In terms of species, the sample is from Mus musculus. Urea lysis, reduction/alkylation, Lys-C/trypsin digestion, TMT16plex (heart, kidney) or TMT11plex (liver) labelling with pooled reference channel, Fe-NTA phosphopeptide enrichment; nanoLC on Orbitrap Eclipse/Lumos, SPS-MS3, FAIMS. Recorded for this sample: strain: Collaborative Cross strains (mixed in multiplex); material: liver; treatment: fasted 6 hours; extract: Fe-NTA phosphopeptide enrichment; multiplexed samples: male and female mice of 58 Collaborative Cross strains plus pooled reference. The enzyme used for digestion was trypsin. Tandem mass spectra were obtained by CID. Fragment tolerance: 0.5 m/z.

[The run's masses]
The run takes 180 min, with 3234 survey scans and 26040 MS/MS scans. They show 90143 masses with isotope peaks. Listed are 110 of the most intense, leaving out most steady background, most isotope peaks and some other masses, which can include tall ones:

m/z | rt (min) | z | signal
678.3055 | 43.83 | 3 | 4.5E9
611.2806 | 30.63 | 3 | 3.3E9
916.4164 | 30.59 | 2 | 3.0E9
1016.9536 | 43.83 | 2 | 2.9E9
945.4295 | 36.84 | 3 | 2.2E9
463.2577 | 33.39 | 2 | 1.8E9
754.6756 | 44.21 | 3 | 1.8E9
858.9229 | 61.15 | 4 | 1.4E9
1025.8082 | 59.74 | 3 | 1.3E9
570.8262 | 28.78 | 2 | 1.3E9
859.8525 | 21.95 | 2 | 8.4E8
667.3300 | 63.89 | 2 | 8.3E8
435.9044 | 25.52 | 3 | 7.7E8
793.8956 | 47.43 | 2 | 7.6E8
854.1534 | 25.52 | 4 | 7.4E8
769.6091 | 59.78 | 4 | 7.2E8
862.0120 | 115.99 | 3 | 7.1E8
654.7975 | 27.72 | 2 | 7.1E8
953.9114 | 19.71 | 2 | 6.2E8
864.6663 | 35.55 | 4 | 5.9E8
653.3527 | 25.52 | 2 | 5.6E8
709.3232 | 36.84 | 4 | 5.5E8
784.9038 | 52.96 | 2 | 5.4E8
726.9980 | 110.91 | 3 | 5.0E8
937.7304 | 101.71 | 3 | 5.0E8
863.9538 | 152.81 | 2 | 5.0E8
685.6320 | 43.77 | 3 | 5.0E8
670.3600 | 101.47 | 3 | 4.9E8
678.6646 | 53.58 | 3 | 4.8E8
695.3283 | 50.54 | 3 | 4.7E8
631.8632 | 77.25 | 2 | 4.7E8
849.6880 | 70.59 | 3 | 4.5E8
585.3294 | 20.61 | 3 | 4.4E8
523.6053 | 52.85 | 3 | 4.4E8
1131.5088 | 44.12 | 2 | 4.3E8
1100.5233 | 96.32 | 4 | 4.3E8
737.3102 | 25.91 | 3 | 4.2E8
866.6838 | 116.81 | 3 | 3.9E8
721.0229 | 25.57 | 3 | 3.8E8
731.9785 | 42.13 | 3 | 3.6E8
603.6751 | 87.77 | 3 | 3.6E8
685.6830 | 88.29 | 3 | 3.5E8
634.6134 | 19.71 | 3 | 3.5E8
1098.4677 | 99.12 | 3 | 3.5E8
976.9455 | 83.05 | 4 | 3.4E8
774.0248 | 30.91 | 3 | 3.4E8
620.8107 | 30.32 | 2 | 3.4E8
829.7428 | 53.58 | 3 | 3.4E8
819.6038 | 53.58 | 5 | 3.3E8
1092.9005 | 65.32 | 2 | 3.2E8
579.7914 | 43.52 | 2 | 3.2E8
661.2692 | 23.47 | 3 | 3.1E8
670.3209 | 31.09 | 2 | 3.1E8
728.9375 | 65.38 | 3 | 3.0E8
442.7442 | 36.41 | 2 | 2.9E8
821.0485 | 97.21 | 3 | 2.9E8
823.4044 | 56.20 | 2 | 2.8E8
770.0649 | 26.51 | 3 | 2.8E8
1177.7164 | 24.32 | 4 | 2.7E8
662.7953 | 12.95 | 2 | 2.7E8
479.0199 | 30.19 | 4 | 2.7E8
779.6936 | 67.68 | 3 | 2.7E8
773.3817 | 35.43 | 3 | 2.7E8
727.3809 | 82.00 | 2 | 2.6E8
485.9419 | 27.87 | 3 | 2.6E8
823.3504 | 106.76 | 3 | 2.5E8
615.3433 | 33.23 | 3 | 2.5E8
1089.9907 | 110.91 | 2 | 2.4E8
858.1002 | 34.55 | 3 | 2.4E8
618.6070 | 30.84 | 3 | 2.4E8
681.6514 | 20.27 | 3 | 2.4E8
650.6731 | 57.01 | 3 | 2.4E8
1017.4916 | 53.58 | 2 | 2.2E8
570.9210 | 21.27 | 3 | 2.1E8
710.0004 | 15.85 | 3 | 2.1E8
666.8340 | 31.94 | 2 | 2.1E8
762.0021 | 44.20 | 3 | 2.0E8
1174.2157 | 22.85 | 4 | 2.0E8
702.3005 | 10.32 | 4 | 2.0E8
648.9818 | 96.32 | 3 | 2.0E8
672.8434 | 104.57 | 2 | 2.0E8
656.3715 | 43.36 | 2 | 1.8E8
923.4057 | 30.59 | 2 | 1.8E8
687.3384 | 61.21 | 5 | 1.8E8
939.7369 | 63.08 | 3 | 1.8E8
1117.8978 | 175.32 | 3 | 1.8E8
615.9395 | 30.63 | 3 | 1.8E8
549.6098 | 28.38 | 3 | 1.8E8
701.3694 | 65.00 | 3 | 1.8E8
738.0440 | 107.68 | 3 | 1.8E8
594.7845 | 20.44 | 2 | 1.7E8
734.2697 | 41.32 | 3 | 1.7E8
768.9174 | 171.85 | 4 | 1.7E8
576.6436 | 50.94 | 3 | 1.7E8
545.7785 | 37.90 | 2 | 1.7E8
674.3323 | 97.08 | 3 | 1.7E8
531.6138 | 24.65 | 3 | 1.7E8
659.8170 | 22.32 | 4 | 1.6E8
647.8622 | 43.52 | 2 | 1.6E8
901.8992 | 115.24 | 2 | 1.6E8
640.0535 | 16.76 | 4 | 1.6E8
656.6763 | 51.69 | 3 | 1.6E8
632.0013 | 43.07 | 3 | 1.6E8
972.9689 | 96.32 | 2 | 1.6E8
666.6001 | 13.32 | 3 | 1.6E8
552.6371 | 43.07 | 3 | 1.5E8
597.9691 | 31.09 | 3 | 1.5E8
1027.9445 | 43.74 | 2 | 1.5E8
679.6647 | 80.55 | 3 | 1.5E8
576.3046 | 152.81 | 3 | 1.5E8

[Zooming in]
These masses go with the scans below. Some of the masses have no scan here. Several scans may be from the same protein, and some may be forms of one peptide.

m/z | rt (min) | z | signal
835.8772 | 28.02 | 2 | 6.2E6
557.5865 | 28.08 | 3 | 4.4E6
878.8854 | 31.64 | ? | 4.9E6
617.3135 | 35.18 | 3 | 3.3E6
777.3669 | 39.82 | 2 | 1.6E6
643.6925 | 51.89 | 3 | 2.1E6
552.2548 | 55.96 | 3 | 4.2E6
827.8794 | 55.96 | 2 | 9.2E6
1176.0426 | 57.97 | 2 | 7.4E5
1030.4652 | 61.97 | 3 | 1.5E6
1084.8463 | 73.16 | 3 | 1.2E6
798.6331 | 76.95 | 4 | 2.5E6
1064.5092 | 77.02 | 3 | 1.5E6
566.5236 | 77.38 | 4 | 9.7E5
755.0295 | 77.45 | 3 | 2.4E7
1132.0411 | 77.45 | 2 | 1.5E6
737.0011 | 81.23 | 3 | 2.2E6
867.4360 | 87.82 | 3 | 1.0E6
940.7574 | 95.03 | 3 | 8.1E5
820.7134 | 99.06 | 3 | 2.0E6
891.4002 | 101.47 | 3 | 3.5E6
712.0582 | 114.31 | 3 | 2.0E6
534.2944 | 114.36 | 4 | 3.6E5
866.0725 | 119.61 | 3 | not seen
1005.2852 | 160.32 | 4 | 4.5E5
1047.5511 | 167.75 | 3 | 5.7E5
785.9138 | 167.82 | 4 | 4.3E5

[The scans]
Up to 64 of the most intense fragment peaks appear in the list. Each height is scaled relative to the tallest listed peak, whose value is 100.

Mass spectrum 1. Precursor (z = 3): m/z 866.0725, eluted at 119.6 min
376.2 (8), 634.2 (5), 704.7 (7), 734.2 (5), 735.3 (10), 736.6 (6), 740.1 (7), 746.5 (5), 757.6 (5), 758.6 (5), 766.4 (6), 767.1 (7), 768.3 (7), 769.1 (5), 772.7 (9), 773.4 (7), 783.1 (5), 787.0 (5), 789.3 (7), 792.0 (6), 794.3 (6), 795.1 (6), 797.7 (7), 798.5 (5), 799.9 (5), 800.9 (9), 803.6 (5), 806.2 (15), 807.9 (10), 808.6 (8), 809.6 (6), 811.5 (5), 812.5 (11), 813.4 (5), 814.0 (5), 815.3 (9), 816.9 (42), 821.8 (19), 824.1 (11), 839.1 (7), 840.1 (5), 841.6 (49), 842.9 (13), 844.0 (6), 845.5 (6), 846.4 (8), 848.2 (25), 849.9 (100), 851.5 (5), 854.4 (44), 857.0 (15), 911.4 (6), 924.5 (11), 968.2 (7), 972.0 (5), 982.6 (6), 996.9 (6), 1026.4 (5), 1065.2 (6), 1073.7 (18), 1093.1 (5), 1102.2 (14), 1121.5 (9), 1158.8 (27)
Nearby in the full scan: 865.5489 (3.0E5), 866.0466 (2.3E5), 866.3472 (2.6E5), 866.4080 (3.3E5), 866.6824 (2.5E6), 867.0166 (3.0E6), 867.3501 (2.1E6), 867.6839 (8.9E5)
Interpreted peaks: nothing assigned
First choice: unidentified

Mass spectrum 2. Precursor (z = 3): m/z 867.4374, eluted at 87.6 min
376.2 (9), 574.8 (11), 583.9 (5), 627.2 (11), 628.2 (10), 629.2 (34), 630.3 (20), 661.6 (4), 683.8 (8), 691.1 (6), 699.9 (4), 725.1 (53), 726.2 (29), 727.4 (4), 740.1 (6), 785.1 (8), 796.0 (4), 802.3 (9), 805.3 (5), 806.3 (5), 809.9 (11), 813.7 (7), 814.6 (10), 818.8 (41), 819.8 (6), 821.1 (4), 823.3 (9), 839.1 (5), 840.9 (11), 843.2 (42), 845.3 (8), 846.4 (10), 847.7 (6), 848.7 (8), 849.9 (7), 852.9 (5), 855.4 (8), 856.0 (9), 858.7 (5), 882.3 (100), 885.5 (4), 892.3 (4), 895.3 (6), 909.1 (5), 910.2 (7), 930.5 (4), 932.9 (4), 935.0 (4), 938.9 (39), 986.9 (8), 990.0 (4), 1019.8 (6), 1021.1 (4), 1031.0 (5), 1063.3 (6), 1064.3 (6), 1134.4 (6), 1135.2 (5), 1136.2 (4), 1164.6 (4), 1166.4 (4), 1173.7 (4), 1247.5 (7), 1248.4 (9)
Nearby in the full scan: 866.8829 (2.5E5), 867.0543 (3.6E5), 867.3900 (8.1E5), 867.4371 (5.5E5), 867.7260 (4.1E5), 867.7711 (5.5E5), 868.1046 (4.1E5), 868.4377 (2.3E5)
Interpreted peaks:
| m/z | ion |
|---|---|
| 725.1 | y6 |
| 629.2 | b4 |
| 823.3 | b6 +PP |
| 910.2 | b7 +S |
| 846.4 | b14^2+ |
| 882.3 | b15^2+ +A |
| 938.9 | b16^2+ +I |
| 986.9 | b17^2+ +P |
| 627.2 | y6-H3PO4 |
| 740.1 | y7-H3PO4 |
| 683.8 | y13-H3PO4^2+ |
| 805.3 | b6-H2O |
First choice: (+229.16)-AQSLPPSPENAELQAIPGS(+79.97)QTR, 0.65 or (+229.16)-AQSLPPSPENAELQAIPGSQT(+79.97)R, 0.25
Positional isomers that this scan does not fully resolve.

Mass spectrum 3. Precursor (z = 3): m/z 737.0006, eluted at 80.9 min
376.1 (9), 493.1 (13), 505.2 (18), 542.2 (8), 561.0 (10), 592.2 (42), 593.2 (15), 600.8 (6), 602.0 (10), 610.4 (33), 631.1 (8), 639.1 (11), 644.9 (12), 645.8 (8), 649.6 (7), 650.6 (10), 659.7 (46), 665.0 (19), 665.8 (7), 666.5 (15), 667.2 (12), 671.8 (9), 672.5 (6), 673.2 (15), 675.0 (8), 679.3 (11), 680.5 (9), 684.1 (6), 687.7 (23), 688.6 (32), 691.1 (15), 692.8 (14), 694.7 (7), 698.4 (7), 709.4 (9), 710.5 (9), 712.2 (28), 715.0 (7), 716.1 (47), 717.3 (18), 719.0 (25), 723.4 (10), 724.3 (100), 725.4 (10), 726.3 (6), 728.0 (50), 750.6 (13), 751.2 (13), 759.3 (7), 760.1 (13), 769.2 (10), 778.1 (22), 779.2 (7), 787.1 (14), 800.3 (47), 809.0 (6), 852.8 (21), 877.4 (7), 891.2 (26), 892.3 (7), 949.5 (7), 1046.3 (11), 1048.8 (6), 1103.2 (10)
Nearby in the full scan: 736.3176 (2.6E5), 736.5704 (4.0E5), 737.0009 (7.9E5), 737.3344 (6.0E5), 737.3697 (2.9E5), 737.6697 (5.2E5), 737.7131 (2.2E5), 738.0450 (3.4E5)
Interpreted peaks:
| m/z | ion |
|---|---|
| 376.1 | y3 +NSR |
| 505.2 | y4 +E |
| 592.2 | y5 +S |
| 691.1 | y6 +V |
| 778.1 | y7 +S |
| 891.2 | y8 +L |
| 712.2 | y13^2+ |
| 787.1 | b5 |
| 610.4 | b9^2+ |
| 659.7 | b10^2+ +V |
| 716.1 | b11^2+ +L |
| 852.8 | b14^2+ +SVS |
| 673.2 | y6-H2O |
| 769.2 | b5-H2O |
| 667.2 | b11-H3PO4^2+ |
| 800.3 | b13-H2O^2+ |
| 593.2 | y5 isotope |
| 779.2 | y7 isotope |
| 892.3 | y8 isotope |
First choice: (+229.16)-DSSTS(+79.97)PGDYVLSVSENSR, 0.40 or (+229.16)-DSS(+79.97)TSPGDYVLSVSENSR, 0.25 or (+229.16)-DS(+79.97)STSPGDYVLSVSENSR, 0.20 or (+229.16)-DSST(+79.97)SPGDYVLSVSENSR, 0.05
Positional isomers that this scan does not fully resolve.

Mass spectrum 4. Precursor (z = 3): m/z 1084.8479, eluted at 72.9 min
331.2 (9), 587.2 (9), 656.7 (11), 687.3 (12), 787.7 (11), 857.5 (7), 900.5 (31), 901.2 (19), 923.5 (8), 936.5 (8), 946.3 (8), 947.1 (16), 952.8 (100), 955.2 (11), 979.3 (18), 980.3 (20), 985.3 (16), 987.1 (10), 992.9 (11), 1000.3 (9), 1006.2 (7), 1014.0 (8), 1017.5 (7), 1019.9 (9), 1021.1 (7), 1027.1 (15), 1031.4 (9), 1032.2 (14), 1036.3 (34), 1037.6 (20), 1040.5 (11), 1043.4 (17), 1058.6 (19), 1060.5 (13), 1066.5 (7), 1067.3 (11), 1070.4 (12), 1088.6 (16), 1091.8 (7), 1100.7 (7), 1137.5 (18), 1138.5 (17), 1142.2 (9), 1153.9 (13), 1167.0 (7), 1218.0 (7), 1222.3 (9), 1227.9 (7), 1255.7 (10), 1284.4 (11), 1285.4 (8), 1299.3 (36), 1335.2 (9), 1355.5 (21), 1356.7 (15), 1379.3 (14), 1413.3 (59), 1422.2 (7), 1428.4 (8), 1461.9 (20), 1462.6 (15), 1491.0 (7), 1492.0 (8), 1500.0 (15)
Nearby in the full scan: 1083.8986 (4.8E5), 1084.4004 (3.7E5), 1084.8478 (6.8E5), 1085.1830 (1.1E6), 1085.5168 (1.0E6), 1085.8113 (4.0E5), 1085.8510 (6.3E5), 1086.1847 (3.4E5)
Interpreted peaks:
| m/z | ion |
|---|---|
| 331.2 | y2 +RR |
| 787.7 | y14^2+ |
| 900.5 | y16^2+ +PE |
| 1137.5 | y20^2+ |
| 1284.4 | y22^2+ +HR |
| 923.5 | y24^3+ +VT |
| 985.3 | y26^3+ +VS |
| 1461.9 | b27^2+ |
| 1167.0 | y21-H3PO4^2+ |
| 857.5 | y23-H3PO4^3+ |
| 1058.6 | b10-H2O |
| 1091.8 | b21-H3PO4^2+ |
| 1142.2 | b22-H3PO4^2+ |
| 1491.0 | b28-H3PO4^2+ |
| 587.2 | b11^2+ or y10^2+ |
| 1027.1 | b20-H3PO4^2+ or b28^3+ |
| 1040.5 | y18^2+ or b19^2+ |
First choice: (+42.01)-AADVSVTHRPPLS(+79.97)PEAEAEAETPETVDRR, 0.90 or (+42.01)-AADVSVTHRPPLSPEAEAEAET(+79.97)PETVDRR, 0.05
Positional isomers that this scan does not fully resolve.

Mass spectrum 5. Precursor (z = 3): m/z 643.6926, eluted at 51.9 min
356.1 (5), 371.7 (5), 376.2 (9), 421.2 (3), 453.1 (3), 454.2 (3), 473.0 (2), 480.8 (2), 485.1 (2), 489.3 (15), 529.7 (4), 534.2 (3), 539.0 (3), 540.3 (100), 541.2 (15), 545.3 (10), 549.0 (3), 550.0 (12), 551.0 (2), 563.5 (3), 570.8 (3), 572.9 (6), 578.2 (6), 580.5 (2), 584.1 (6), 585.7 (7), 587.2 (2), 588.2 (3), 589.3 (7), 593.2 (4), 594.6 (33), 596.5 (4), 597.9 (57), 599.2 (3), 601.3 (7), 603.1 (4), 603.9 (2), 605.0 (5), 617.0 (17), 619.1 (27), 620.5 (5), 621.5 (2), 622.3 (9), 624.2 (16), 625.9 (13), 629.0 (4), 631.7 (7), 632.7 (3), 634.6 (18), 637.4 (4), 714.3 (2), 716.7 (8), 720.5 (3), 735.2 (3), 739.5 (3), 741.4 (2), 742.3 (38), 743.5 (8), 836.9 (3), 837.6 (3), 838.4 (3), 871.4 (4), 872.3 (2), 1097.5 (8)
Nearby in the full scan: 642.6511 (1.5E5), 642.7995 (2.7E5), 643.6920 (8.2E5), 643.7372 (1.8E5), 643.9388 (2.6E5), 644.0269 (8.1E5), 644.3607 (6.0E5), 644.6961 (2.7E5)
Interpreted peaks:
| m/z | ion |
|---|---|
| 376.2 | y1 +K(+229.16) |
| 489.3 | y2 +L |
| 742.3 | y5 +PGV |
| 871.4 | y6 +E |
| 1097.5 | y8 +PE |
| 597.9 | y9^2+ +P |
| 735.2 | b4 |
| 594.6 | b8^2+ |
| 540.3 | b3-H3PO4 |
| 480.8 | b7-H3PO4^2+ |
| 545.3 | b8-H3PO4^2+ |
| 622.3 | b10-H3PO4^2+ |
| 541.2 | b3-H3PO4 isotope |
| 743.5 | y5 isotope |
| 872.3 | y6 isotope |
First choice: (+229.16)-ART(+79.97)PPPEEPGVLK(+229.16), 0.99

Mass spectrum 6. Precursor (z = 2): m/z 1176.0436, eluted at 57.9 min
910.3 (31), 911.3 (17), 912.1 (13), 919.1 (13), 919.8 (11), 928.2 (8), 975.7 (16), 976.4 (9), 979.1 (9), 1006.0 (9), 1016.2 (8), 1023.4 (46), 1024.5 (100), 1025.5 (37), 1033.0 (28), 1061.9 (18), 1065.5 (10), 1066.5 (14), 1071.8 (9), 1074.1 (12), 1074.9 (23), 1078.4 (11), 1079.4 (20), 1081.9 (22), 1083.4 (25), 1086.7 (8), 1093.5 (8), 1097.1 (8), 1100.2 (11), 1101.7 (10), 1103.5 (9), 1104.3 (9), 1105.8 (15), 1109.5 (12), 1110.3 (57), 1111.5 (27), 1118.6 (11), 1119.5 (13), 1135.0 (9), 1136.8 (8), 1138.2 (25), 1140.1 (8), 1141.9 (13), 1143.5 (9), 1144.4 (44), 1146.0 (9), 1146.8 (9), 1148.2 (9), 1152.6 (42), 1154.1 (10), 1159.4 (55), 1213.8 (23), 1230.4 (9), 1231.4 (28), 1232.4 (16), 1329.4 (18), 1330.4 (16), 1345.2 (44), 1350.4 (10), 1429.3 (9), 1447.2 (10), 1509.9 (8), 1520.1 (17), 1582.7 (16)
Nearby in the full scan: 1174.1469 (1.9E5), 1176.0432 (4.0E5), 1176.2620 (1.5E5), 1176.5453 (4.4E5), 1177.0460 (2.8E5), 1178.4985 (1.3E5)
Interpreted peaks:
| m/z | ion |
|---|---|
| 1231.4 | y11 |
| 910.3 | b6 |
| 1023.4 | b7 +L |
| 1230.4 | y12-H3PO4 |
| 1103.5 | b8-NH3 |
| 911.3 | b6 isotope |
| 1232.4 | y11 isotope |
First choice: (+229.16)-DNLNSHLPS(+79.97)NQSTSELNTA, 0.10 or (+229.16)-DNLNSHLPSNQSTSELNT(+79.97)A, 0.05 or (+229.16)-DNLNSHLPSNQSTS(+79.97)ELNTA, 0.05 or (+229.16)-DNLNSHLPSNQS(+79.97)TSELNTA, 0.05
Positional isomers that this scan does not fully resolve.

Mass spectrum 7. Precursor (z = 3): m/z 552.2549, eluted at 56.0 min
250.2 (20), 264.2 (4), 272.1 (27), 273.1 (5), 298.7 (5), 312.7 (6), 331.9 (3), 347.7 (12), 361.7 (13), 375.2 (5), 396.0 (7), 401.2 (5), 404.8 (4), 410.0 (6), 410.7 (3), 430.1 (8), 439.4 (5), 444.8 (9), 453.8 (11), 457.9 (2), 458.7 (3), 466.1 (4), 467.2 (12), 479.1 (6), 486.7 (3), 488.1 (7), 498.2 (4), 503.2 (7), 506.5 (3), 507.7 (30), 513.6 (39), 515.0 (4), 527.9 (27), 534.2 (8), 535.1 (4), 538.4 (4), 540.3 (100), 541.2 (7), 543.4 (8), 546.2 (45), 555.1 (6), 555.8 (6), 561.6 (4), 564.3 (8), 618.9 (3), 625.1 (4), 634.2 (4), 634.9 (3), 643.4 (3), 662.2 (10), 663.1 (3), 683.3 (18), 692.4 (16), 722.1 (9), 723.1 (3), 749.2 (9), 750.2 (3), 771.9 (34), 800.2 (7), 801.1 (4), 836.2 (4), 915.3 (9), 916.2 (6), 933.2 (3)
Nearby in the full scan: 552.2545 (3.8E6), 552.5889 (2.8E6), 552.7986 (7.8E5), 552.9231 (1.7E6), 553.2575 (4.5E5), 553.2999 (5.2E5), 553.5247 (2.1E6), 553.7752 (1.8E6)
Interpreted peaks:
| m/z | ion |
|---|---|
| 272.1 | y2 +PR |
| 401.2 | y3 +E |
| 515.0 | y4 +N |
| 662.2 | y5 +F |
| 749.2 | y6 +S |
| 375.2 | y6^2+ |
| 836.2 | y7 +S |
| 933.2 | y8 +P |
| 467.2 | y8^2+ |
| 564.3 | y10^2+ +PP |
| 527.9 | b2 +(+229.16)-MS(+79.97) |
| 625.1 | b3 +P |
| 722.1 | b4 +P |
| 453.8 | b6^2+ +PS |
| 692.4 | b10^2+ |
| 915.3 | y8-H2O |
| 430.1 | b2-H3PO4 |
| 444.8 | b6-H2O^2+ |
| 683.3 | b10-H2O^2+ |
| 546.2 | precursor-H2O^3+ |
| 663.1 | y5 isotope |
| 723.1 | b4 isotope |
| 750.2 | y6 isotope |
| 916.2 | y8-H2O isotope |
First choice: (+229.16)-MS(+79.97)PPPSSFNEPR, 0.98

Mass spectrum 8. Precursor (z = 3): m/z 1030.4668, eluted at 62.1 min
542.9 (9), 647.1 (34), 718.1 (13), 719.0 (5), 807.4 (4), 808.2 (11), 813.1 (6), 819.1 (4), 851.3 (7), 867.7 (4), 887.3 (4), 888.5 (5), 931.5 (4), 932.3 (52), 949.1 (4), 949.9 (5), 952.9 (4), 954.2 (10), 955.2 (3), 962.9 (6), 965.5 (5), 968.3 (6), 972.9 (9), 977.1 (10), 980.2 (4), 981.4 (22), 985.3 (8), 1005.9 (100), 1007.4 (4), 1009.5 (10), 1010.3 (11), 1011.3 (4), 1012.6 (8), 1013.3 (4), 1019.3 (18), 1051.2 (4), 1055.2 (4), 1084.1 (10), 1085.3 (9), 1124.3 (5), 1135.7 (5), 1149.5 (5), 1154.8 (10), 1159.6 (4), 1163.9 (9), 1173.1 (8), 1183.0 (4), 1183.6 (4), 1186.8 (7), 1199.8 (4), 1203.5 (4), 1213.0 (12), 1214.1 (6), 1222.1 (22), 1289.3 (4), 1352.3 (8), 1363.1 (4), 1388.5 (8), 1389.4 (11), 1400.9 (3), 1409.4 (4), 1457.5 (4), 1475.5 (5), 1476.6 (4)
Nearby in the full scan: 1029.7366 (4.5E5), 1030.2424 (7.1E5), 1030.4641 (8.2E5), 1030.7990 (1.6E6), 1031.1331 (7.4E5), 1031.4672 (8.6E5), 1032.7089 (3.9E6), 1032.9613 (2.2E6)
Interpreted peaks:
| m/z | ion |
|---|---|
| 647.1 | y5 |
| 718.1 | y6 +A |
| 819.1 | y7 +T |
| 1084.1 | y10 +PPA |
| 542.9 | y10^2+ |
| 808.2 | y16^2+ |
| 851.3 | y17^2+ +S |
| 1019.3 | y21^2+ |
| 1388.5 | b11 |
| 1475.5 | b12 +S |
| 1222.1 | b23^2+ |
| 1352.3 | b25^2+ +PY |
| 1010.3 | y21-H2O^2+ |
| 1457.5 | b12-H2O |
| 1173.1 | b23-H3PO4^2+ |
| 1213.0 | b23-H2O^2+ |
| 954.2 | b7-H3PO4 or b18-H3PO4^2+ |
| 719.0 | y6 isotope |
| 1476.6 | b12 isotope |
First choice: (+229.16)-PC(+57.02)PTEAS(+79.97)PPAASPSGDSSPPATAPYDPR, 0.55 or (+229.16)-PC(+57.02)PT(+79.97)EASPPAASPSGDSSPPATAPYDPR, 0.25 or (+229.16)-PC(+57.02)PTEASPPAAS(+79.97)PSGDSSPPATAPYDPR, 0.05
Positional isomers that this scan does not fully resolve.

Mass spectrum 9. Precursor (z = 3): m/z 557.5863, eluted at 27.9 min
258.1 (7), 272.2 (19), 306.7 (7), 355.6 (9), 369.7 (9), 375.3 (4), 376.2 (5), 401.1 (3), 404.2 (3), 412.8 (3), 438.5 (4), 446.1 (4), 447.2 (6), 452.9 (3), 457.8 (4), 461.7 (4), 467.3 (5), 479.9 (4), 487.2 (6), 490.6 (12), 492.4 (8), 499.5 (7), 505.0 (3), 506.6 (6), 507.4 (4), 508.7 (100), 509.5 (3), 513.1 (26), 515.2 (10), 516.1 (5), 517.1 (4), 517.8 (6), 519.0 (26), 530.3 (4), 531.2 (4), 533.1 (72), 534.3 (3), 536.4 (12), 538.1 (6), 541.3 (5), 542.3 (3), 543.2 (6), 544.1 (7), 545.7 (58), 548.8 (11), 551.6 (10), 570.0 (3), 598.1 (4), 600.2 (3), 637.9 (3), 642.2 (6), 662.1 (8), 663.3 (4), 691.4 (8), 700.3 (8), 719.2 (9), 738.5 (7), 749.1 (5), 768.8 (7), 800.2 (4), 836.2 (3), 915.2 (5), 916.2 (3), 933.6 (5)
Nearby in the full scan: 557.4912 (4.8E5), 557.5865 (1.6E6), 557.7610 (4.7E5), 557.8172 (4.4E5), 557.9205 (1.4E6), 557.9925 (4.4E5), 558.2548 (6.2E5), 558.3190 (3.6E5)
Compared with scan 7, the neutral mass is about 15.99 Da heavier. Recurring here: scan 7's y2, y3, y4, y5 and y7. Shifted by that mass: that scan's b2 to 544.1.
Interpreted peaks:
| m/z | ion |
|---|---|
| 272.2 | y2 +PR |
| 401.1 | y3 +E |
| 515.2 | y4 +N |
| 662.1 | y5 +F |
| 836.2 | y7 +SS |
| 544.1 | b2 +(+229.16)-M(+15.99)S(+79.97) |
| 446.1 | b2-H3PO4 |
| 543.2 | b3-H3PO4 |
| 691.4 | b10-H2O^2+ |
| 369.7 | b4^2+ or b5-H3PO4^2+ |
| 551.6 | precursor-H2O^3+ |
| 663.3 | y5 isotope |
First choice: (+229.16)-M(+15.99)S(+79.97)PPPSSFNEPR, 0.99

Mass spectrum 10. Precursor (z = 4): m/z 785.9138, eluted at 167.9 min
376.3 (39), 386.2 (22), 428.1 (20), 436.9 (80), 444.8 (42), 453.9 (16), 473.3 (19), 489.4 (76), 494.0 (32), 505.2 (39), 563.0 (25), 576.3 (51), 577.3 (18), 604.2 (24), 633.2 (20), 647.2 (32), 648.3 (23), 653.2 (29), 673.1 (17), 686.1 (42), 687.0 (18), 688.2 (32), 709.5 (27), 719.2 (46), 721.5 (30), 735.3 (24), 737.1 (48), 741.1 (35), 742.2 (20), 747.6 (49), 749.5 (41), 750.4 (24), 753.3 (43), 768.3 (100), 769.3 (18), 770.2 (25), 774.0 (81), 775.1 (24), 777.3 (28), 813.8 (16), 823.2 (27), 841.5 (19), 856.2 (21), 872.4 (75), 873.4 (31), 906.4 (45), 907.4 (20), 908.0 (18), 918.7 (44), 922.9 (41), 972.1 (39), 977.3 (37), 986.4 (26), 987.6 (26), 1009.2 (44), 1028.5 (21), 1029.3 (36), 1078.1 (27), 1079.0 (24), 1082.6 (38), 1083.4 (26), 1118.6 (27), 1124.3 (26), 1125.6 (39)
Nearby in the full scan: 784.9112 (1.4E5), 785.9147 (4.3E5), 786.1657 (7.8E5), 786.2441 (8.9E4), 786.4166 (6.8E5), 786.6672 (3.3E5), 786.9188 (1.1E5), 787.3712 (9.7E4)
Interpreted peaks:
| m/z | ion |
|---|---|
| 376.3 | y1 +K(+229.16) |
| 505.2 | y2 +E |
| 576.3 | y3 +A |
| 647.2 | y4 +A |
| 872.4 | y6 +PQ |
| 986.4 | y7 +N |
| 918.7 | y15^2+ |
| 1009.2 | y16^2+ +T(+79.97) |
| 1082.6 | y17^2+ +F |
| 633.2 | b5 |
| 906.4 | b8 +SSV |
| 972.1 | b17^2+ |
| 1028.5 | b18^2+ +I |
| 1078.1 | b19^2+ +V |
| 386.2 | b2-H2O |
| 709.5 | b13-H3PO4^2+ |
| 922.9 | b17-H3PO4^2+ |
| 749.5 | b13-H2O^2+ or y12^2+ |
| 577.3 | y3 isotope |
| 873.4 | y6 isotope |
First choice: (+229.16)-SSGTASSVAFT(+79.97)PLQGLEIVNPQAAEK(+229.16), 0.95

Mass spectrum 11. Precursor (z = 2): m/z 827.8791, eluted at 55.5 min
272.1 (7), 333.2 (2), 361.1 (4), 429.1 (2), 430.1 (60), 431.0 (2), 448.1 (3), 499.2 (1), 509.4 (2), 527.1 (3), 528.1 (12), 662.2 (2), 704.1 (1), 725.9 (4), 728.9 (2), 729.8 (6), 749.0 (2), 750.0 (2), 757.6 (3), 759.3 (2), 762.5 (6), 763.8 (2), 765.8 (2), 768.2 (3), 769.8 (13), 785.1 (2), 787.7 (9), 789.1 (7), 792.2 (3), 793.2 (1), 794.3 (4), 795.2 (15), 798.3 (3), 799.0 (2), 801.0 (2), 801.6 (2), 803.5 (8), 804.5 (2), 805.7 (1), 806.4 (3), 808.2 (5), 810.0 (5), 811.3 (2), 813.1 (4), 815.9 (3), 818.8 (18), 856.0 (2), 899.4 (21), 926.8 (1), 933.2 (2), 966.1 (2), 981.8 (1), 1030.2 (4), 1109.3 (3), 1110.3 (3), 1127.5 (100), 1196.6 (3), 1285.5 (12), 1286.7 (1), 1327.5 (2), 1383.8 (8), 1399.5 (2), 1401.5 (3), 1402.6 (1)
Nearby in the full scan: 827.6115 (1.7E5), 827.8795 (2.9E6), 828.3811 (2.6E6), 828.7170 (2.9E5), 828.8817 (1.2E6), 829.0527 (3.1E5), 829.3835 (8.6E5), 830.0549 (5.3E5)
Interpreted peaks:
| m/z | ion |
|---|---|
| 272.1 | y2 +PR |
| 1127.5 | y10 |
| 361.1 | b1 +(+229.16)-M |
| 528.1 | b2 +S(+79.97) |
| 1196.6 | y11-H3PO4 |
| 430.1 | b2-H3PO4 |
| 527.1 | b3-H3PO4 |
| 808.2 | b6-H3PO4 |
| 1285.5 | b10-H3PO4 |
| 818.8 | precursor-H2O^2+ |
| 431.0 | b2-H3PO4 isotope |
First choice: (+229.16)-MS(+79.97)PPPSSFNEPR, 0.99

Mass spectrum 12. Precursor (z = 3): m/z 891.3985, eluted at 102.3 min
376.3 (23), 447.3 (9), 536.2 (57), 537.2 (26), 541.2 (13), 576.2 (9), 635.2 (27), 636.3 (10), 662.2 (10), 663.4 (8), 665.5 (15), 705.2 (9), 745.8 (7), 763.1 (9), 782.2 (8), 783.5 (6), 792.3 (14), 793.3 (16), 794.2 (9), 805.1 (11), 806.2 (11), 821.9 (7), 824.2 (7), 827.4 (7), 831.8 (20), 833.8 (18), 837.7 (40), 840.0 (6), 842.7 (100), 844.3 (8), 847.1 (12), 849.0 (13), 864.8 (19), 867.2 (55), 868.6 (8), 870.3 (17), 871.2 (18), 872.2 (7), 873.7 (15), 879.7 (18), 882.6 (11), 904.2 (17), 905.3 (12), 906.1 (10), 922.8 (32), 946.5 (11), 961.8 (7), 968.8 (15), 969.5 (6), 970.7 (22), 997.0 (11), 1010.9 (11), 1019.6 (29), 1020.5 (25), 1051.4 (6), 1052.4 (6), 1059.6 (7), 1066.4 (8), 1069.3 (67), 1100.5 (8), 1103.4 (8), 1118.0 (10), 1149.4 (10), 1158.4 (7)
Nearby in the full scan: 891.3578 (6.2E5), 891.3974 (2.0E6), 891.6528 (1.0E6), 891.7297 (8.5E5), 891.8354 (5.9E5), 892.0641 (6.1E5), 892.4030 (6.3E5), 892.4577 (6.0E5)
Interpreted peaks:
| m/z | ion |
|---|---|
| 376.3 | y1 +K(+229.16) |
| 536.2 | y2 +C(+57.02) |
| 635.2 | y3 +V |
| 1066.4 | y15^2+ |
| 541.2 | b3 +(+229.16)-DPV |
| 904.2 | b6 +TYV |
| 1019.6 | b15^2+ |
| 1069.3 | b16^2+ +V |
| 821.9 | b12-H2O^2+ |
| 970.7 | b15-H3PO4^2+ |
| 537.2 | y2 isotope |
| 636.3 | y3 isotope |
| 905.3 | b6 isotope |
First choice: (+229.16)-DPVTYVS(+79.97)ETDEDDDFVC(+57.02)K(+229.16), 0.45 or (+229.16)-DPVTYVSET(+79.97)DEDDDFVC(+57.02)K(+229.16), 0.40
Positional isomers that this scan does not fully resolve.

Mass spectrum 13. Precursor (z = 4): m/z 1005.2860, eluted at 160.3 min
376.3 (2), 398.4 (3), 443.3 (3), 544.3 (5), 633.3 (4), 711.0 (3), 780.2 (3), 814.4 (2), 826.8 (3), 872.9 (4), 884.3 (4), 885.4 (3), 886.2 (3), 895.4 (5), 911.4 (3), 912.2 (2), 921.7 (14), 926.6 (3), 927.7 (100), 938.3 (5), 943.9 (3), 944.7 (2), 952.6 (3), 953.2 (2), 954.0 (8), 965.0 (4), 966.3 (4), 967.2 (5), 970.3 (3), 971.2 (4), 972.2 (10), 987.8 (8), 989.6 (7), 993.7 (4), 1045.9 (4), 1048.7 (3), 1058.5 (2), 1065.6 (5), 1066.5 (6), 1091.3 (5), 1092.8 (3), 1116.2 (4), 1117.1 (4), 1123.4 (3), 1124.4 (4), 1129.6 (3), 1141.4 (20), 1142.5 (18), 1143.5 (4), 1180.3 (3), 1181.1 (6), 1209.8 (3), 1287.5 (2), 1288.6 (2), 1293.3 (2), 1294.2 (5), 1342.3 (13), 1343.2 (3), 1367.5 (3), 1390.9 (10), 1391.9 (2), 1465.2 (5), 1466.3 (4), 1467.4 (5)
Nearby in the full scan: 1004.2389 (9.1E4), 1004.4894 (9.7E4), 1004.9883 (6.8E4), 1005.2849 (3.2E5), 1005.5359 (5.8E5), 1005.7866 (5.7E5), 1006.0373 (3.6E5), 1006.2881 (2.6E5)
Interpreted peaks:
| m/z | ion |
|---|---|
| 376.3 | y1 +K(+229.16) |
| 1065.6 | y18^2+ |
| 1116.2 | y19^2+ +T |
| 1180.3 | y21^2+ +GA |
| 1293.3 | y23^2+ +PE |
| 987.8 | y26^3+ +T(+79.97)PP |
| 544.3 | b4 |
| 1058.5 | b10 |
| 1141.4 | b11-H3PO4 |
| 921.7 | y25-NH3^3+ or y25-H2O^3+ |
| 1142.5 | b11-H3PO4 isotope |
First choice: (+229.16)-ATAAPTAASST(+79.97)PPPEGATPQPGVHNLPVPTLFGTVK(+229.16), 0.65 or (+229.16)-ATAAPTAASS(+79.97)TPPPEGATPQPGVHNLPVPTLFGTVK(+229.16), 0.10 or (+229.16)-ATAAPTAAS(+79.97)STPPPEGATPQPGVHNLPVPTLFGTVK(+229.16), 0.05
Positional isomers that this scan does not fully resolve.

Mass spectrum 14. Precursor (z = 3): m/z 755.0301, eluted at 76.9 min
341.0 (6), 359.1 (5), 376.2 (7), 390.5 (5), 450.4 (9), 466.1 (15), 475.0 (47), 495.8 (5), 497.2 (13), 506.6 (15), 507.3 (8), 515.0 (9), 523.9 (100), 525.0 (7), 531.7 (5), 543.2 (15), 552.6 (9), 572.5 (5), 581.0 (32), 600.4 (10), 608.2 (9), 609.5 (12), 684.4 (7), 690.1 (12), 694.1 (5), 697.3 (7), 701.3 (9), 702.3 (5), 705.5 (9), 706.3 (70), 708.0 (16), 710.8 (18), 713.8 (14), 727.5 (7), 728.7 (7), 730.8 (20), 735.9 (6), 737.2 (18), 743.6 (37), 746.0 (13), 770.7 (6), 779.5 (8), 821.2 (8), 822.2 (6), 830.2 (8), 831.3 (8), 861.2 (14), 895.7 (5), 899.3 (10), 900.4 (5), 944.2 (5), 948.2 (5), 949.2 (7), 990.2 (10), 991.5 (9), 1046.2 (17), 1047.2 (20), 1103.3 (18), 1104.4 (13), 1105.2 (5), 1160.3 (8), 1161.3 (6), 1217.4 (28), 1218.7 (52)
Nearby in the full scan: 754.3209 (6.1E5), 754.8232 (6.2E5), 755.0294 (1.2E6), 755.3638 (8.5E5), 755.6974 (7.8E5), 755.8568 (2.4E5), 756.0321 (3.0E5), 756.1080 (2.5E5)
Interpreted peaks:
| m/z | ion |
|---|---|
| 376.2 | y1 +K(+229.16) |
| 543.2 | y2 +S(+79.97) |
| 706.3 | y3 +Y |
| 821.2 | y4 +D |
| 949.2 | y5 +Q |
| 1046.2 | y6 +P |
| 523.9 | y6^2+ |
| 1160.3 | y7 +N |
| 581.0 | y7^2+ |
| 701.3 | b5 |
| 830.2 | b6 +E |
| 990.2 | b7 +C(+57.02) |
| 495.8 | b7^2+ |
| 1103.3 | b8 +I |
| 552.6 | b8^2+ |
| 1217.4 | b9 +N |
| 609.5 | b9^2+ |
| 779.5 | b12^2+ +PQD |
| 861.2 | b13^2+ +Y |
| 608.2 | y3-H3PO4 |
| 531.7 | y7-H3PO4^2+ |
| 475.0 | y5^2+ or y6-H3PO4^2+ |
| 600.4 | b4 or b9-H2O^2+ |
| 1104.4 | b8 isotope |
| 1161.3 | y7 isotope |
First choice: (+229.16)-ELGATEC(+57.02)INPQDYS(+79.97)K(+229.16), 0.98

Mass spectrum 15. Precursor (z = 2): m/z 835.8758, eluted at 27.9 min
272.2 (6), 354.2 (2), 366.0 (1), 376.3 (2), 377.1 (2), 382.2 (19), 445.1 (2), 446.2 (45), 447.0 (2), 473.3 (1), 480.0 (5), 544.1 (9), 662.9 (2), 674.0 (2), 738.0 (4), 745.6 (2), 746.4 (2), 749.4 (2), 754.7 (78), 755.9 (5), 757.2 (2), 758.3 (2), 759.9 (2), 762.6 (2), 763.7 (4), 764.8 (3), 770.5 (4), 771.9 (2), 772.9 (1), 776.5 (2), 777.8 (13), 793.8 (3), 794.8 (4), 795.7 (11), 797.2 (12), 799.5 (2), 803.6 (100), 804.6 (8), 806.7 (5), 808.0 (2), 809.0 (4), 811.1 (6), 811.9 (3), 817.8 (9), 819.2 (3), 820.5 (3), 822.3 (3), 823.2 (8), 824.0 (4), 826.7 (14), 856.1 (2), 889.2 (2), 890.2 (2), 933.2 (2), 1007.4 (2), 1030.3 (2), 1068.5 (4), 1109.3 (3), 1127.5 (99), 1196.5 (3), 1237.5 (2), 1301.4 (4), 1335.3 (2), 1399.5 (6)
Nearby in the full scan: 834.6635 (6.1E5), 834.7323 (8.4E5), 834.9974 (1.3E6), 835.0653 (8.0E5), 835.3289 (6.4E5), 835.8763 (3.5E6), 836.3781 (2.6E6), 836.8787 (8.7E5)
Relative to scan 11, the neutral mass is about 15.99 Da heavier. The peaks in common include scan 11's y2 and y10. Shifted by that mass: scan 11's b1 to 377.1, b2 to 544.1.
Interpreted peaks:
| m/z | ion |
|---|---|
| 272.2 | y2 +PR |
| 1030.3 | y9 |
| 1127.5 | y10 +P |
| 377.1 | b1 +(+229.16)-M(+15.99) |
| 544.1 | b2 +S(+79.97) |
| 1399.5 | b10 |
| 1196.5 | y11-H3PO4 |
| 446.2 | b2-H3PO4 |
| 1301.4 | b10-H3PO4 |
| 826.7 | precursor-H2O^2+ |
| 447.0 | b2-H3PO4 isotope |
First choice: (+229.16)-M(+15.99)S(+79.97)PPPSSFNEPR, 0.98

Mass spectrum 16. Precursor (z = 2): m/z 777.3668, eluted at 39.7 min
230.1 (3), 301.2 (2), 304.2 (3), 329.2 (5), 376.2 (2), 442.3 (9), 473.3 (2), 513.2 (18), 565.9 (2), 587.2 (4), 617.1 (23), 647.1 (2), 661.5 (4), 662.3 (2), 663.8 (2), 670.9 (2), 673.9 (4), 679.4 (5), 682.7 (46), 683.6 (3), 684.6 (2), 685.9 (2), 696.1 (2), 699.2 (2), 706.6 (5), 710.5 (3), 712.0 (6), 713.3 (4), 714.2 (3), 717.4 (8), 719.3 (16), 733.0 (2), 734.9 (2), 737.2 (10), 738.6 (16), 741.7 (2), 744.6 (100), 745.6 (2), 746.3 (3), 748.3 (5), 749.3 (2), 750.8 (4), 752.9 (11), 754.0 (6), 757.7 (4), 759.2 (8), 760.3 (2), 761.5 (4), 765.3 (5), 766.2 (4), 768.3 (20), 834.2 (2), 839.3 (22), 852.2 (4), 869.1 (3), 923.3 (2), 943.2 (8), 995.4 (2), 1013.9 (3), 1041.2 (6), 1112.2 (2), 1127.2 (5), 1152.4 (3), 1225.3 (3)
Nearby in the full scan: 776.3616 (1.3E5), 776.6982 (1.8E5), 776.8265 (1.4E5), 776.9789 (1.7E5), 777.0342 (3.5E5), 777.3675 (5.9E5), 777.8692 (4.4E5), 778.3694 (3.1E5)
Interpreted peaks:
| m/z | ion |
|---|---|
| 304.2 | y2 +ER |
| 617.1 | y5 +PSE |
| 1041.2 | y8 +PC(+57.02)S(+79.97) |
| 1112.2 | y9 +A |
| 1225.3 | y10 +L |
| 329.2 | b1 +(+229.16)-V |
| 442.3 | b2 +L |
| 513.2 | b3 +A |
| 943.2 | y8-H3PO4 |
| 839.3 | b6-H3PO4 |
| 1152.4 | b9-H3PO4 |
| 301.2 | a1 |
| 768.3 | precursor-H2O^2+ |
First choice: (+229.16)-VLAPC(+57.02)S(+79.97)PSEER, 0.95

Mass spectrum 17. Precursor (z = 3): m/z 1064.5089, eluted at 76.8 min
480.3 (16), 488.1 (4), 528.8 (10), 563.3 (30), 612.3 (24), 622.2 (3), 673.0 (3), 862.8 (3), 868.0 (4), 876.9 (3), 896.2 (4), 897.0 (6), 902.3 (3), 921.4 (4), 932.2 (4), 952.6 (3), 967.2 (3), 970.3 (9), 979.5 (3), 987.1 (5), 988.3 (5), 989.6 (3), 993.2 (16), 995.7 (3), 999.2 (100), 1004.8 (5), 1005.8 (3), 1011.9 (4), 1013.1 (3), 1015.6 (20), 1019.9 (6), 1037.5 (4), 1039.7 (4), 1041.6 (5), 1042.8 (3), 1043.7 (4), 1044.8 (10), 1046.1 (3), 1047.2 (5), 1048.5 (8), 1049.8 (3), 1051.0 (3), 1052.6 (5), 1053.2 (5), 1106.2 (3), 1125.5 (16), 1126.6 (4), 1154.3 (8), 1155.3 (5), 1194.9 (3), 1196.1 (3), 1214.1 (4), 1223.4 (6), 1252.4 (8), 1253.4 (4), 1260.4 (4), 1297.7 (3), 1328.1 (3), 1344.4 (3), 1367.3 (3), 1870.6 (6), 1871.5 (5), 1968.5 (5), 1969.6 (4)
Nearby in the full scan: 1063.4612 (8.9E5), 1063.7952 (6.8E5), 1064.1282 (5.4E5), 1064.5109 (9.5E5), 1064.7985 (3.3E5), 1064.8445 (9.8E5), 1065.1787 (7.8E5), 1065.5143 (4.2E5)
Interpreted peaks:
| m/z | ion |
|---|---|
| 480.3 | y4^2+ |
| 1223.4 | y6 +PS(+79.97) |
| 612.3 | y6^2+ |
| 970.3 | y13^2+ |
| 488.1 | b2 +(+229.16)-EE |
| 1252.4 | b8 |
| 1968.5 | b15 |
| 1125.5 | y6-H3PO4 |
| 563.3 | y6-H3PO4^2+ |
| 528.8 | y11-H3PO4^3+ |
| 921.4 | y13-H3PO4^2+ |
| 896.2 | b6-H3PO4 |
| 1154.3 | b8-H3PO4 |
| 1870.6 | b15-H3PO4 |
| 1126.6 | y6-H3PO4 isotope |
| 1155.3 | b8-H3PO4 isotope |
| 1253.4 | b8 isotope |
| 1871.5 | b15-H3PO4 isotope |
| 1969.6 | b15 isotope |
First choice: (+229.16)-EEPLS(+79.97)EEEPC(+57.02)TSTAVPS(+79.97)PEK(+229.16)K(+229.16), 0.85

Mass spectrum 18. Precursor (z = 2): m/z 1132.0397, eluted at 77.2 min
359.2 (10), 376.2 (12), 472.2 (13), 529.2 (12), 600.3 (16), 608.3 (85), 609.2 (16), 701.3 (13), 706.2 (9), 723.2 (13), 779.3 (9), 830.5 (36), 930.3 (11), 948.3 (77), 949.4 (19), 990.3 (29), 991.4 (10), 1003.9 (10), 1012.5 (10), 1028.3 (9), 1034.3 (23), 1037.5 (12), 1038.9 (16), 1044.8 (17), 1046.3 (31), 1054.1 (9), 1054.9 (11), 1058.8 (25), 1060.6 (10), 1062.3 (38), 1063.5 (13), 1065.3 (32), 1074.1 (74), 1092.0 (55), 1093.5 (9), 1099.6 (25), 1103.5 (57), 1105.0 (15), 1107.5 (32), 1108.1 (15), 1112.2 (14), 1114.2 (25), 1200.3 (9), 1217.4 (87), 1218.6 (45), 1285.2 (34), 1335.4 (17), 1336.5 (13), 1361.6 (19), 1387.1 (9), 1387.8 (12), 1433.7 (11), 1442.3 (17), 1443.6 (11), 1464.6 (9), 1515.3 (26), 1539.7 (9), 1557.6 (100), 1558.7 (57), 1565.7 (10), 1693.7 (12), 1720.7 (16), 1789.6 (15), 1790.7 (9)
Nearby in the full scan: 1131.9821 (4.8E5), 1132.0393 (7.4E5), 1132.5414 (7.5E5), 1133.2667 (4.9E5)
Same neutral mass as scan 14, in a different charge state and at about the same time. Shared peaks include that scan's b5, b6, b7, b8, b9, y1, y3 and y6.
Interpreted peaks:
| m/z | ion |
|---|---|
| 376.2 | y1 +K(+229.16) |
| 706.2 | y3 +YS(+79.97) |
| 1046.3 | y6 +PQD |
| 472.2 | b2 +(+229.16)-EL |
| 529.2 | b3 +G |
| 600.3 | b4 +A |
| 701.3 | b5 +T |
| 830.5 | b6 +E |
| 990.3 | b7 +C(+57.02) |
| 1103.5 | b8 +I |
| 1217.4 | b9 +N |
| 1557.6 | b12 +PQD |
| 1720.7 | b13 +Y |
| 608.3 | y3-H3PO4 |
| 723.2 | y4-H3PO4 |
| 948.3 | y6-H3PO4 |
| 1028.3 | y6-H2O |
| 1062.3 | y7-H3PO4 |
| 1464.6 | y10-H3PO4 |
| 1565.7 | y11-H3PO4 |
| 1693.7 | y13-H3PO4 |
| 1789.6 | b14-H3PO4 |
| 359.2 | b1 or y1-NH3 |
| 609.2 | y3-H3PO4 isotope |
| 991.4 | b7 isotope |
| 1063.5 | y7-H3PO4 isotope |
| 1218.6 | b9 isotope |
| 1558.7 | b12 isotope |
| 1790.7 | b14-H3PO4 isotope |
First choice: (+229.16)-ELGATEC(+57.02)INPQDYS(+79.97)K(+229.16), 0.99

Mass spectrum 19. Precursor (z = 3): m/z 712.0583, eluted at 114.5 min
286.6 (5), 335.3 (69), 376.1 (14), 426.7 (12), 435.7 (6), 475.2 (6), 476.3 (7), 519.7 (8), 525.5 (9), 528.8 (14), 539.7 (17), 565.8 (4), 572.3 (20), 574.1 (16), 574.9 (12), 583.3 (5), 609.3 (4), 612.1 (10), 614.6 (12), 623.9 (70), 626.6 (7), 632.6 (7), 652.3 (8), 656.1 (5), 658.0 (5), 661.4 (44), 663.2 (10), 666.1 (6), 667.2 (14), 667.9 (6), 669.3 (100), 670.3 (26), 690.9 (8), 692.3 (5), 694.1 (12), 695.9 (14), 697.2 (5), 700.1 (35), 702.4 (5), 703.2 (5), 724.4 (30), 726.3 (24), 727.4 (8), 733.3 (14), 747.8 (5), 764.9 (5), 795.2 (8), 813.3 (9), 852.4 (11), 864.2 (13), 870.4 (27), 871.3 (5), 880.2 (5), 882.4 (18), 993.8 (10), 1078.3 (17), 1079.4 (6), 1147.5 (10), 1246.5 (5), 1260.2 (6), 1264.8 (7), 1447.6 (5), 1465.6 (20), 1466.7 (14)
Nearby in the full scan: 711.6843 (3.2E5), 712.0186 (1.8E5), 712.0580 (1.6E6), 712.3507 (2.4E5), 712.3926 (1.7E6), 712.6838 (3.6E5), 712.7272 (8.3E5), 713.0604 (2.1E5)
Interpreted peaks:
| m/z | ion |
|---|---|
| 376.1 | y1 +K(+229.16) |
| 475.2 | y2 +V |
| 572.3 | y3 +P |
| 286.6 | y3^2+ |
| 669.3 | y4 +P |
| 335.3 | y4^2+ |
| 726.3 | y5 +G |
| 813.3 | y6 +S |
| 870.4 | y7 +G |
| 435.7 | y7^2+ |
| 528.8 | y9^2+ +SV |
| 626.6 | y11^2+ +PV |
| 795.2 | b5 |
| 882.4 | b6 +S |
| 1078.3 | b8 +PV |
| 539.7 | b8^2+ |
| 583.3 | b9^2+ +S |
| 632.6 | b10^2+ +V |
| 661.4 | b11^2+ +G |
| 1465.6 | b13 +SG |
| 852.4 | y7-H2O |
| 476.3 | y8-H2O^2+ |
| 519.7 | y9-H2O^2+ |
| 697.2 | b5-H3PO4 |
| 864.2 | b6-H2O |
| 1147.5 | b9-H2O |
| 574.1 | b9-H2O^2+ |
| 1246.5 | b10-H2O |
| 623.9 | b10-H2O^2+ |
| 612.1 | b11-H3PO4^2+ |
| 695.9 | b12-H2O^2+ |
| 1447.6 | b13-H2O |
| 724.4 | b13-H2O^2+ |
| 733.3 | b13^2+ or b14-H3PO4^2+ |
| 727.4 | y5 isotope |
| 871.3 | y7 isotope |
| 1079.4 | b8 isotope |
| 1466.7 | b13 isotope |
First choice: (+229.16)-AVS(+79.97)LDSPVSVGSGPPVK(+229.16), 0.90 or (+229.16)-AVSLDS(+79.97)PVSVGSGPPVK(+229.16), 0.05
Positional isomers that this scan does not fully resolve.

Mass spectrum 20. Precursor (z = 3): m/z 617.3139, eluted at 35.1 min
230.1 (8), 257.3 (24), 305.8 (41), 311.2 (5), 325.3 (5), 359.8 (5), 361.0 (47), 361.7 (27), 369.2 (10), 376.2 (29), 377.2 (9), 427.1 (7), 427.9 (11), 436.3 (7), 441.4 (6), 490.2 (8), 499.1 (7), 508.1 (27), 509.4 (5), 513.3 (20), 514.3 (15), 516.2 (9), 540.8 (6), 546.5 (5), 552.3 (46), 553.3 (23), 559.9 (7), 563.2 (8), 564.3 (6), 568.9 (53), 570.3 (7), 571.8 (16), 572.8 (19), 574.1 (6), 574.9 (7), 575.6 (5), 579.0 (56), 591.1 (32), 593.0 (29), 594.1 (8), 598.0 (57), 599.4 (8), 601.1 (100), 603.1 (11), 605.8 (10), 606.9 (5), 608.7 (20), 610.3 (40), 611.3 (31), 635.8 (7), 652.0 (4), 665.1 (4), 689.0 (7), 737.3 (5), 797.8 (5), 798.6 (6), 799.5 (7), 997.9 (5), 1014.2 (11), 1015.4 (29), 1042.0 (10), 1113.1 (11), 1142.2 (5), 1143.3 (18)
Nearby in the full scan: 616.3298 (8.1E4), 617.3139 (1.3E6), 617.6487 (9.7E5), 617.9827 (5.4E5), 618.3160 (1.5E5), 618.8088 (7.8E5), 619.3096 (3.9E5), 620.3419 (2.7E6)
Interpreted peaks:
| m/z | ion |
|---|---|
| 376.2 | y1 +K(+229.16) |
| 513.3 | y2 +H |
| 257.3 | y2^2+ |
| 610.3 | y3 +P |
| 305.8 | y3^2+ |
| 570.3 | b4 |
| 499.1 | b7^2+ +PS(+79.97)Y |
| 552.3 | b4-H2O |
| 571.8 | b9-H3PO4^2+ |
| 689.0 | b11-H3PO4^2+ |
| 377.2 | y1 isotope |
First choice: (+229.16)-GPVSPS(+79.97)YDQPHK(+229.16), 0.60 or (+229.16)-GPVS(+79.97)PSYDQPHK(+229.16), 0.40
Positional isomers that this scan does not fully resolve.

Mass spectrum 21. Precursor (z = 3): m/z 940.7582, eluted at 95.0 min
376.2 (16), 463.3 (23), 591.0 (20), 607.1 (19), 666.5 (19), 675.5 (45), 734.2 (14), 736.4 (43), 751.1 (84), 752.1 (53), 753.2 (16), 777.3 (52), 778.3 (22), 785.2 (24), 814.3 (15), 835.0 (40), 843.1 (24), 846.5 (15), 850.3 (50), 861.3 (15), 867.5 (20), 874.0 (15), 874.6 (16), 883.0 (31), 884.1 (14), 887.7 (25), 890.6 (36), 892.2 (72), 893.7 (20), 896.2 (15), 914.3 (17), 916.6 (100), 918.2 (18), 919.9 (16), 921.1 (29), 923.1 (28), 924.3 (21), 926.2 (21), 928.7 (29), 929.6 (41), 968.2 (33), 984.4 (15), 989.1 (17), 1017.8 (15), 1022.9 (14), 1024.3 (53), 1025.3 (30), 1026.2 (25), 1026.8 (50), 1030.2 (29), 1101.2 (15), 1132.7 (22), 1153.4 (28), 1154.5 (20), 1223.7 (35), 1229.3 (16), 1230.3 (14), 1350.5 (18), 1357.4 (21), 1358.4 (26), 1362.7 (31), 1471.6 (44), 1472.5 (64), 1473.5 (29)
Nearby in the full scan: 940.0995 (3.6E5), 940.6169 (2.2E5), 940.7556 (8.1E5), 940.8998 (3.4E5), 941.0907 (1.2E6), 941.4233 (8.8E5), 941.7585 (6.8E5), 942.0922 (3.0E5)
Interpreted peaks:
| m/z | ion |
|---|---|
| 463.3 | y4 |
| 751.1 | y6 +C(+57.02)Q |
| 850.3 | y7 +V |
| 1024.3 | y9 +SS |
| 1153.4 | y10 +E |
| 675.5 | y12^2+ +PV |
| 861.3 | y15^2+ +EQN |
| 1022.9 | y17^2+ +YC(+57.02) |
| 607.1 | b3 +(+229.16)-S(+79.97)PL |
| 777.3 | b5 +GL |
| 1357.4 | b9 |
| 1471.6 | b10 +N |
| 734.2 | y6-NH3 |
| 893.7 | b14-H3PO4^2+ |
| 376.2 | y3 or y6^2+ |
| 785.2 | b11^2+ or b12-H3PO4^2+ |
| 752.1 | y6 isotope |
| 778.3 | b5 isotope |
| 1025.3 | y9 isotope |
| 1154.5 | y10 isotope |
First choice: (+229.16)-S(+79.97)PLGLYC(+57.02)EQNPVESSVC(+57.02)QSNSR, 0.80 or (+229.16)-SPLGLY(+79.97)C(+57.02)EQNPVESSVC(+57.02)QSNSR, 0.20
Positional isomers that this scan does not fully resolve.

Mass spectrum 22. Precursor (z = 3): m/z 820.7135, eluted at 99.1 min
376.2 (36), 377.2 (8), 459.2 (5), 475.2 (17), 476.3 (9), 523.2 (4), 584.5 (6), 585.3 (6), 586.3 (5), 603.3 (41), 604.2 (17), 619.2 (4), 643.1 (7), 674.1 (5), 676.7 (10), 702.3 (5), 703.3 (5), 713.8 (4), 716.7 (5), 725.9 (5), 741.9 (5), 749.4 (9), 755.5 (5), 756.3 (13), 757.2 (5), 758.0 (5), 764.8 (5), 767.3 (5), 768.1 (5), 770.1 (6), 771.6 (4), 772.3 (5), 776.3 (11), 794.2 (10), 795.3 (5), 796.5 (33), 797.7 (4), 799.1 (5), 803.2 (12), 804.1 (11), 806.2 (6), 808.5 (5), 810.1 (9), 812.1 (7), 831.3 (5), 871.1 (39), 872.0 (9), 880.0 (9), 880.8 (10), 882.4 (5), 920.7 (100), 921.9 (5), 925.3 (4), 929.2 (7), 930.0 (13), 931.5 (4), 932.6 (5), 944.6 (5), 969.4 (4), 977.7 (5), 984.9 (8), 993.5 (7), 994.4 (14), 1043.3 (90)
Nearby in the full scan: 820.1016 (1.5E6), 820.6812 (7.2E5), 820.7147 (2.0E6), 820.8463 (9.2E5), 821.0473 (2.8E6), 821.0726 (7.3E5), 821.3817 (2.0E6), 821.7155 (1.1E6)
Interpreted peaks:
| m/z | ion |
|---|---|
| 376.2 | y1 +K(+229.16) |
| 475.2 | y2 +V |
| 603.3 | y3 +Q |
| 702.3 | y4 +V |
| 619.2 | b3 +(+229.16)-IIY |
| 880.0 | b12^2+ |
| 1043.3 | b15^2+ +VQV |
| 713.8 | y10-H3PO4^2+ |
| 871.1 | b12-H2O^2+ |
| 880.8 | b13-H3PO4^2+ |
| 377.2 | y1 isotope |
| 604.2 | y3 isotope |
First choice: (+229.16)-IIYDSDS(+79.97)ES(+79.97)EETVQVK(+229.16), 0.35 or (+229.16)-IIYDS(+79.97)DSES(+79.97)EETVQVK(+229.16), 0.25 or (+229.16)-IIYDS(+79.97)DS(+79.97)ESEETVQVK(+229.16), 0.25
Positional isomers that this scan does not fully resolve.

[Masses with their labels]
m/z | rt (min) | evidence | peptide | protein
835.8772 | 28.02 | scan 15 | (+229.16)-M(+15.99)S(+79.97)PPPSSFNEPR | Raver1
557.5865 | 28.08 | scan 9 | (+229.16)-M(+15.99)S(+79.97)PPPSSFNEPR | Raver1
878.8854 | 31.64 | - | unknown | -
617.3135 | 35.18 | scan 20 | (+229.16)-GPVSPS(+79.97)YDQPHK(+229.16) (site uncertain) | Uncharacterized protein C14orf93 homolog (Q8K2W9)
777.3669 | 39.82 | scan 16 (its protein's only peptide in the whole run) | (+229.16)-VLAPC(+57.02)S(+79.97)PSEER | Itpkb (rests on one peptide)
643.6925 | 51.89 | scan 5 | (+229.16)-ART(+79.97)PPPEEPGVLK(+229.16) | Uncharacterized protein C14orf93 homolog (Q8K2W9)
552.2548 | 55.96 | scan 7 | (+229.16)-MS(+79.97)PPPSSFNEPR | Raver1
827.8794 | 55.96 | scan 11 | (+229.16)-MS(+79.97)PPPSSFNEPR | Raver1
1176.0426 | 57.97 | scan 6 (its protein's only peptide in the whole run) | (+229.16)-DNLNSHLPS(+79.97)NQSTSELNTA (only a guess) | Cdk6, if the peptide is right (rests on one peptide)
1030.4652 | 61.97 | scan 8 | (+229.16)-PC(+57.02)PTEAS(+79.97)PPAASPSGDSSPPATAPYDPR (site uncertain) | Zc3h4
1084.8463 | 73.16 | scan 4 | (+42.01)-AADVSVTHRPPLS(+79.97)PEAEAEAETPETVDRR (site uncertain) | Raver1
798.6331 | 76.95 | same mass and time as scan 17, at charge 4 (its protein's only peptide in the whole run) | (+229.16)-EEPLS(+79.97)EEEPC(+57.02)TSTAVPS(+79.97)PEK(+229.16)K(+229.16) | Nop58 (rests on one peptide)
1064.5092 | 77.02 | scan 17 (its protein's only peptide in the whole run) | (+229.16)-EEPLS(+79.97)EEEPC(+57.02)TSTAVPS(+79.97)PEK(+229.16)K(+229.16) | Nop58 (rests on one peptide)
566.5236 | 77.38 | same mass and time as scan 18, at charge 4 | (+229.16)-ELGATEC(+57.02)INPQDYS(+79.97)K(+229.16) | Adh1
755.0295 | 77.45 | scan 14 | (+229.16)-ELGATEC(+57.02)INPQDYS(+79.97)K(+229.16) | Adh1
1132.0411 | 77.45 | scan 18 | (+229.16)-ELGATEC(+57.02)INPQDYS(+79.97)K(+229.16) | Adh1
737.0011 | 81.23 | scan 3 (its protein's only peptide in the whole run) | (+229.16)-DSSTS(+79.97)PGDYVLSVSENSR (site uncertain) | Crk (rests on one peptide)
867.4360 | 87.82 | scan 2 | (+229.16)-AQSLPPSPENAELQAIPGS(+79.97)QTR (site uncertain) | Cnnm3
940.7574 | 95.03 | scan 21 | (+229.16)-S(+79.97)PLGLYC(+57.02)EQNPVESSVC(+57.02)QSNSR (site uncertain) | Ncoa3
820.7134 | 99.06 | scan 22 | (+229.16)-IIYDSDS(+79.97)ES(+79.97)EETVQVK(+229.16) (site uncertain) | Rfc1
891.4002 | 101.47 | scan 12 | (+229.16)-DPVTYVS(+79.97)ETDEDDDFVC(+57.02)K(+229.16) (site uncertain) | Rfc1
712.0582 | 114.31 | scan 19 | (+229.16)-AVS(+79.97)LDSPVSVGSGPPVK(+229.16) (site uncertain) | Ncoa3
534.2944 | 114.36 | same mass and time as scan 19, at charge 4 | (+229.16)-AVS(+79.97)LDSPVSVGSGPPVK(+229.16) (site uncertain) | Ncoa3
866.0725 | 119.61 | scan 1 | unknown | -
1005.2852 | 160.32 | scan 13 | (+229.16)-ATAAPTAASST(+79.97)PPPEGATPQPGVHNLPVPTLFGTVK(+229.16) (site uncertain) | Zc3h4
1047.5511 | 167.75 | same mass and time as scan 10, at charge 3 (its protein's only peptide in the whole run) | (+229.16)-SSGTASSVAFT(+79.97)PLQGLEIVNPQAAEK(+229.16) | Prpf31 (rests on one peptide)
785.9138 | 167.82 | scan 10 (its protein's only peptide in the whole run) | (+229.16)-SSGTASSVAFT(+79.97)PLQGLEIVNPQAAEK(+229.16) | Prpf31 (rests on one peptide)

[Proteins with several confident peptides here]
- Scans 4, 7, 9, 11 and 15: 2 peptides of Ribonucleoprotein PTB-binding 1 (Raver1, Q9CW46). These scans cover residues 2-30 and 625-636 of its 748 residues.
- Scans 5 and 20: 2 peptides of Uncharacterized protein C14orf93 homolog (Q8K2W9). These scans cover residues 116-128 and 509-520 of its 541 residues.
- Scans 8 and 13: 2 peptides of Zinc finger CCCH domain-containing protein 4 (Zc3h4, Q6ZPZ3). These scans cover residues 1098-1125 and 1226-1261 of its 1304 residues.
- Scans 12 and 22: 2 peptides of Replication factor C subunit 1 (Rfc1, P35601). These scans cover residues 64-79 and 101-118 of its 1131 residues.
- Scans 19 and 21: 2 peptides of Nuclear receptor coactivator 3 (Ncoa3, O09000). These scans cover residues 562-583 and 845-861 of its 1398 residues.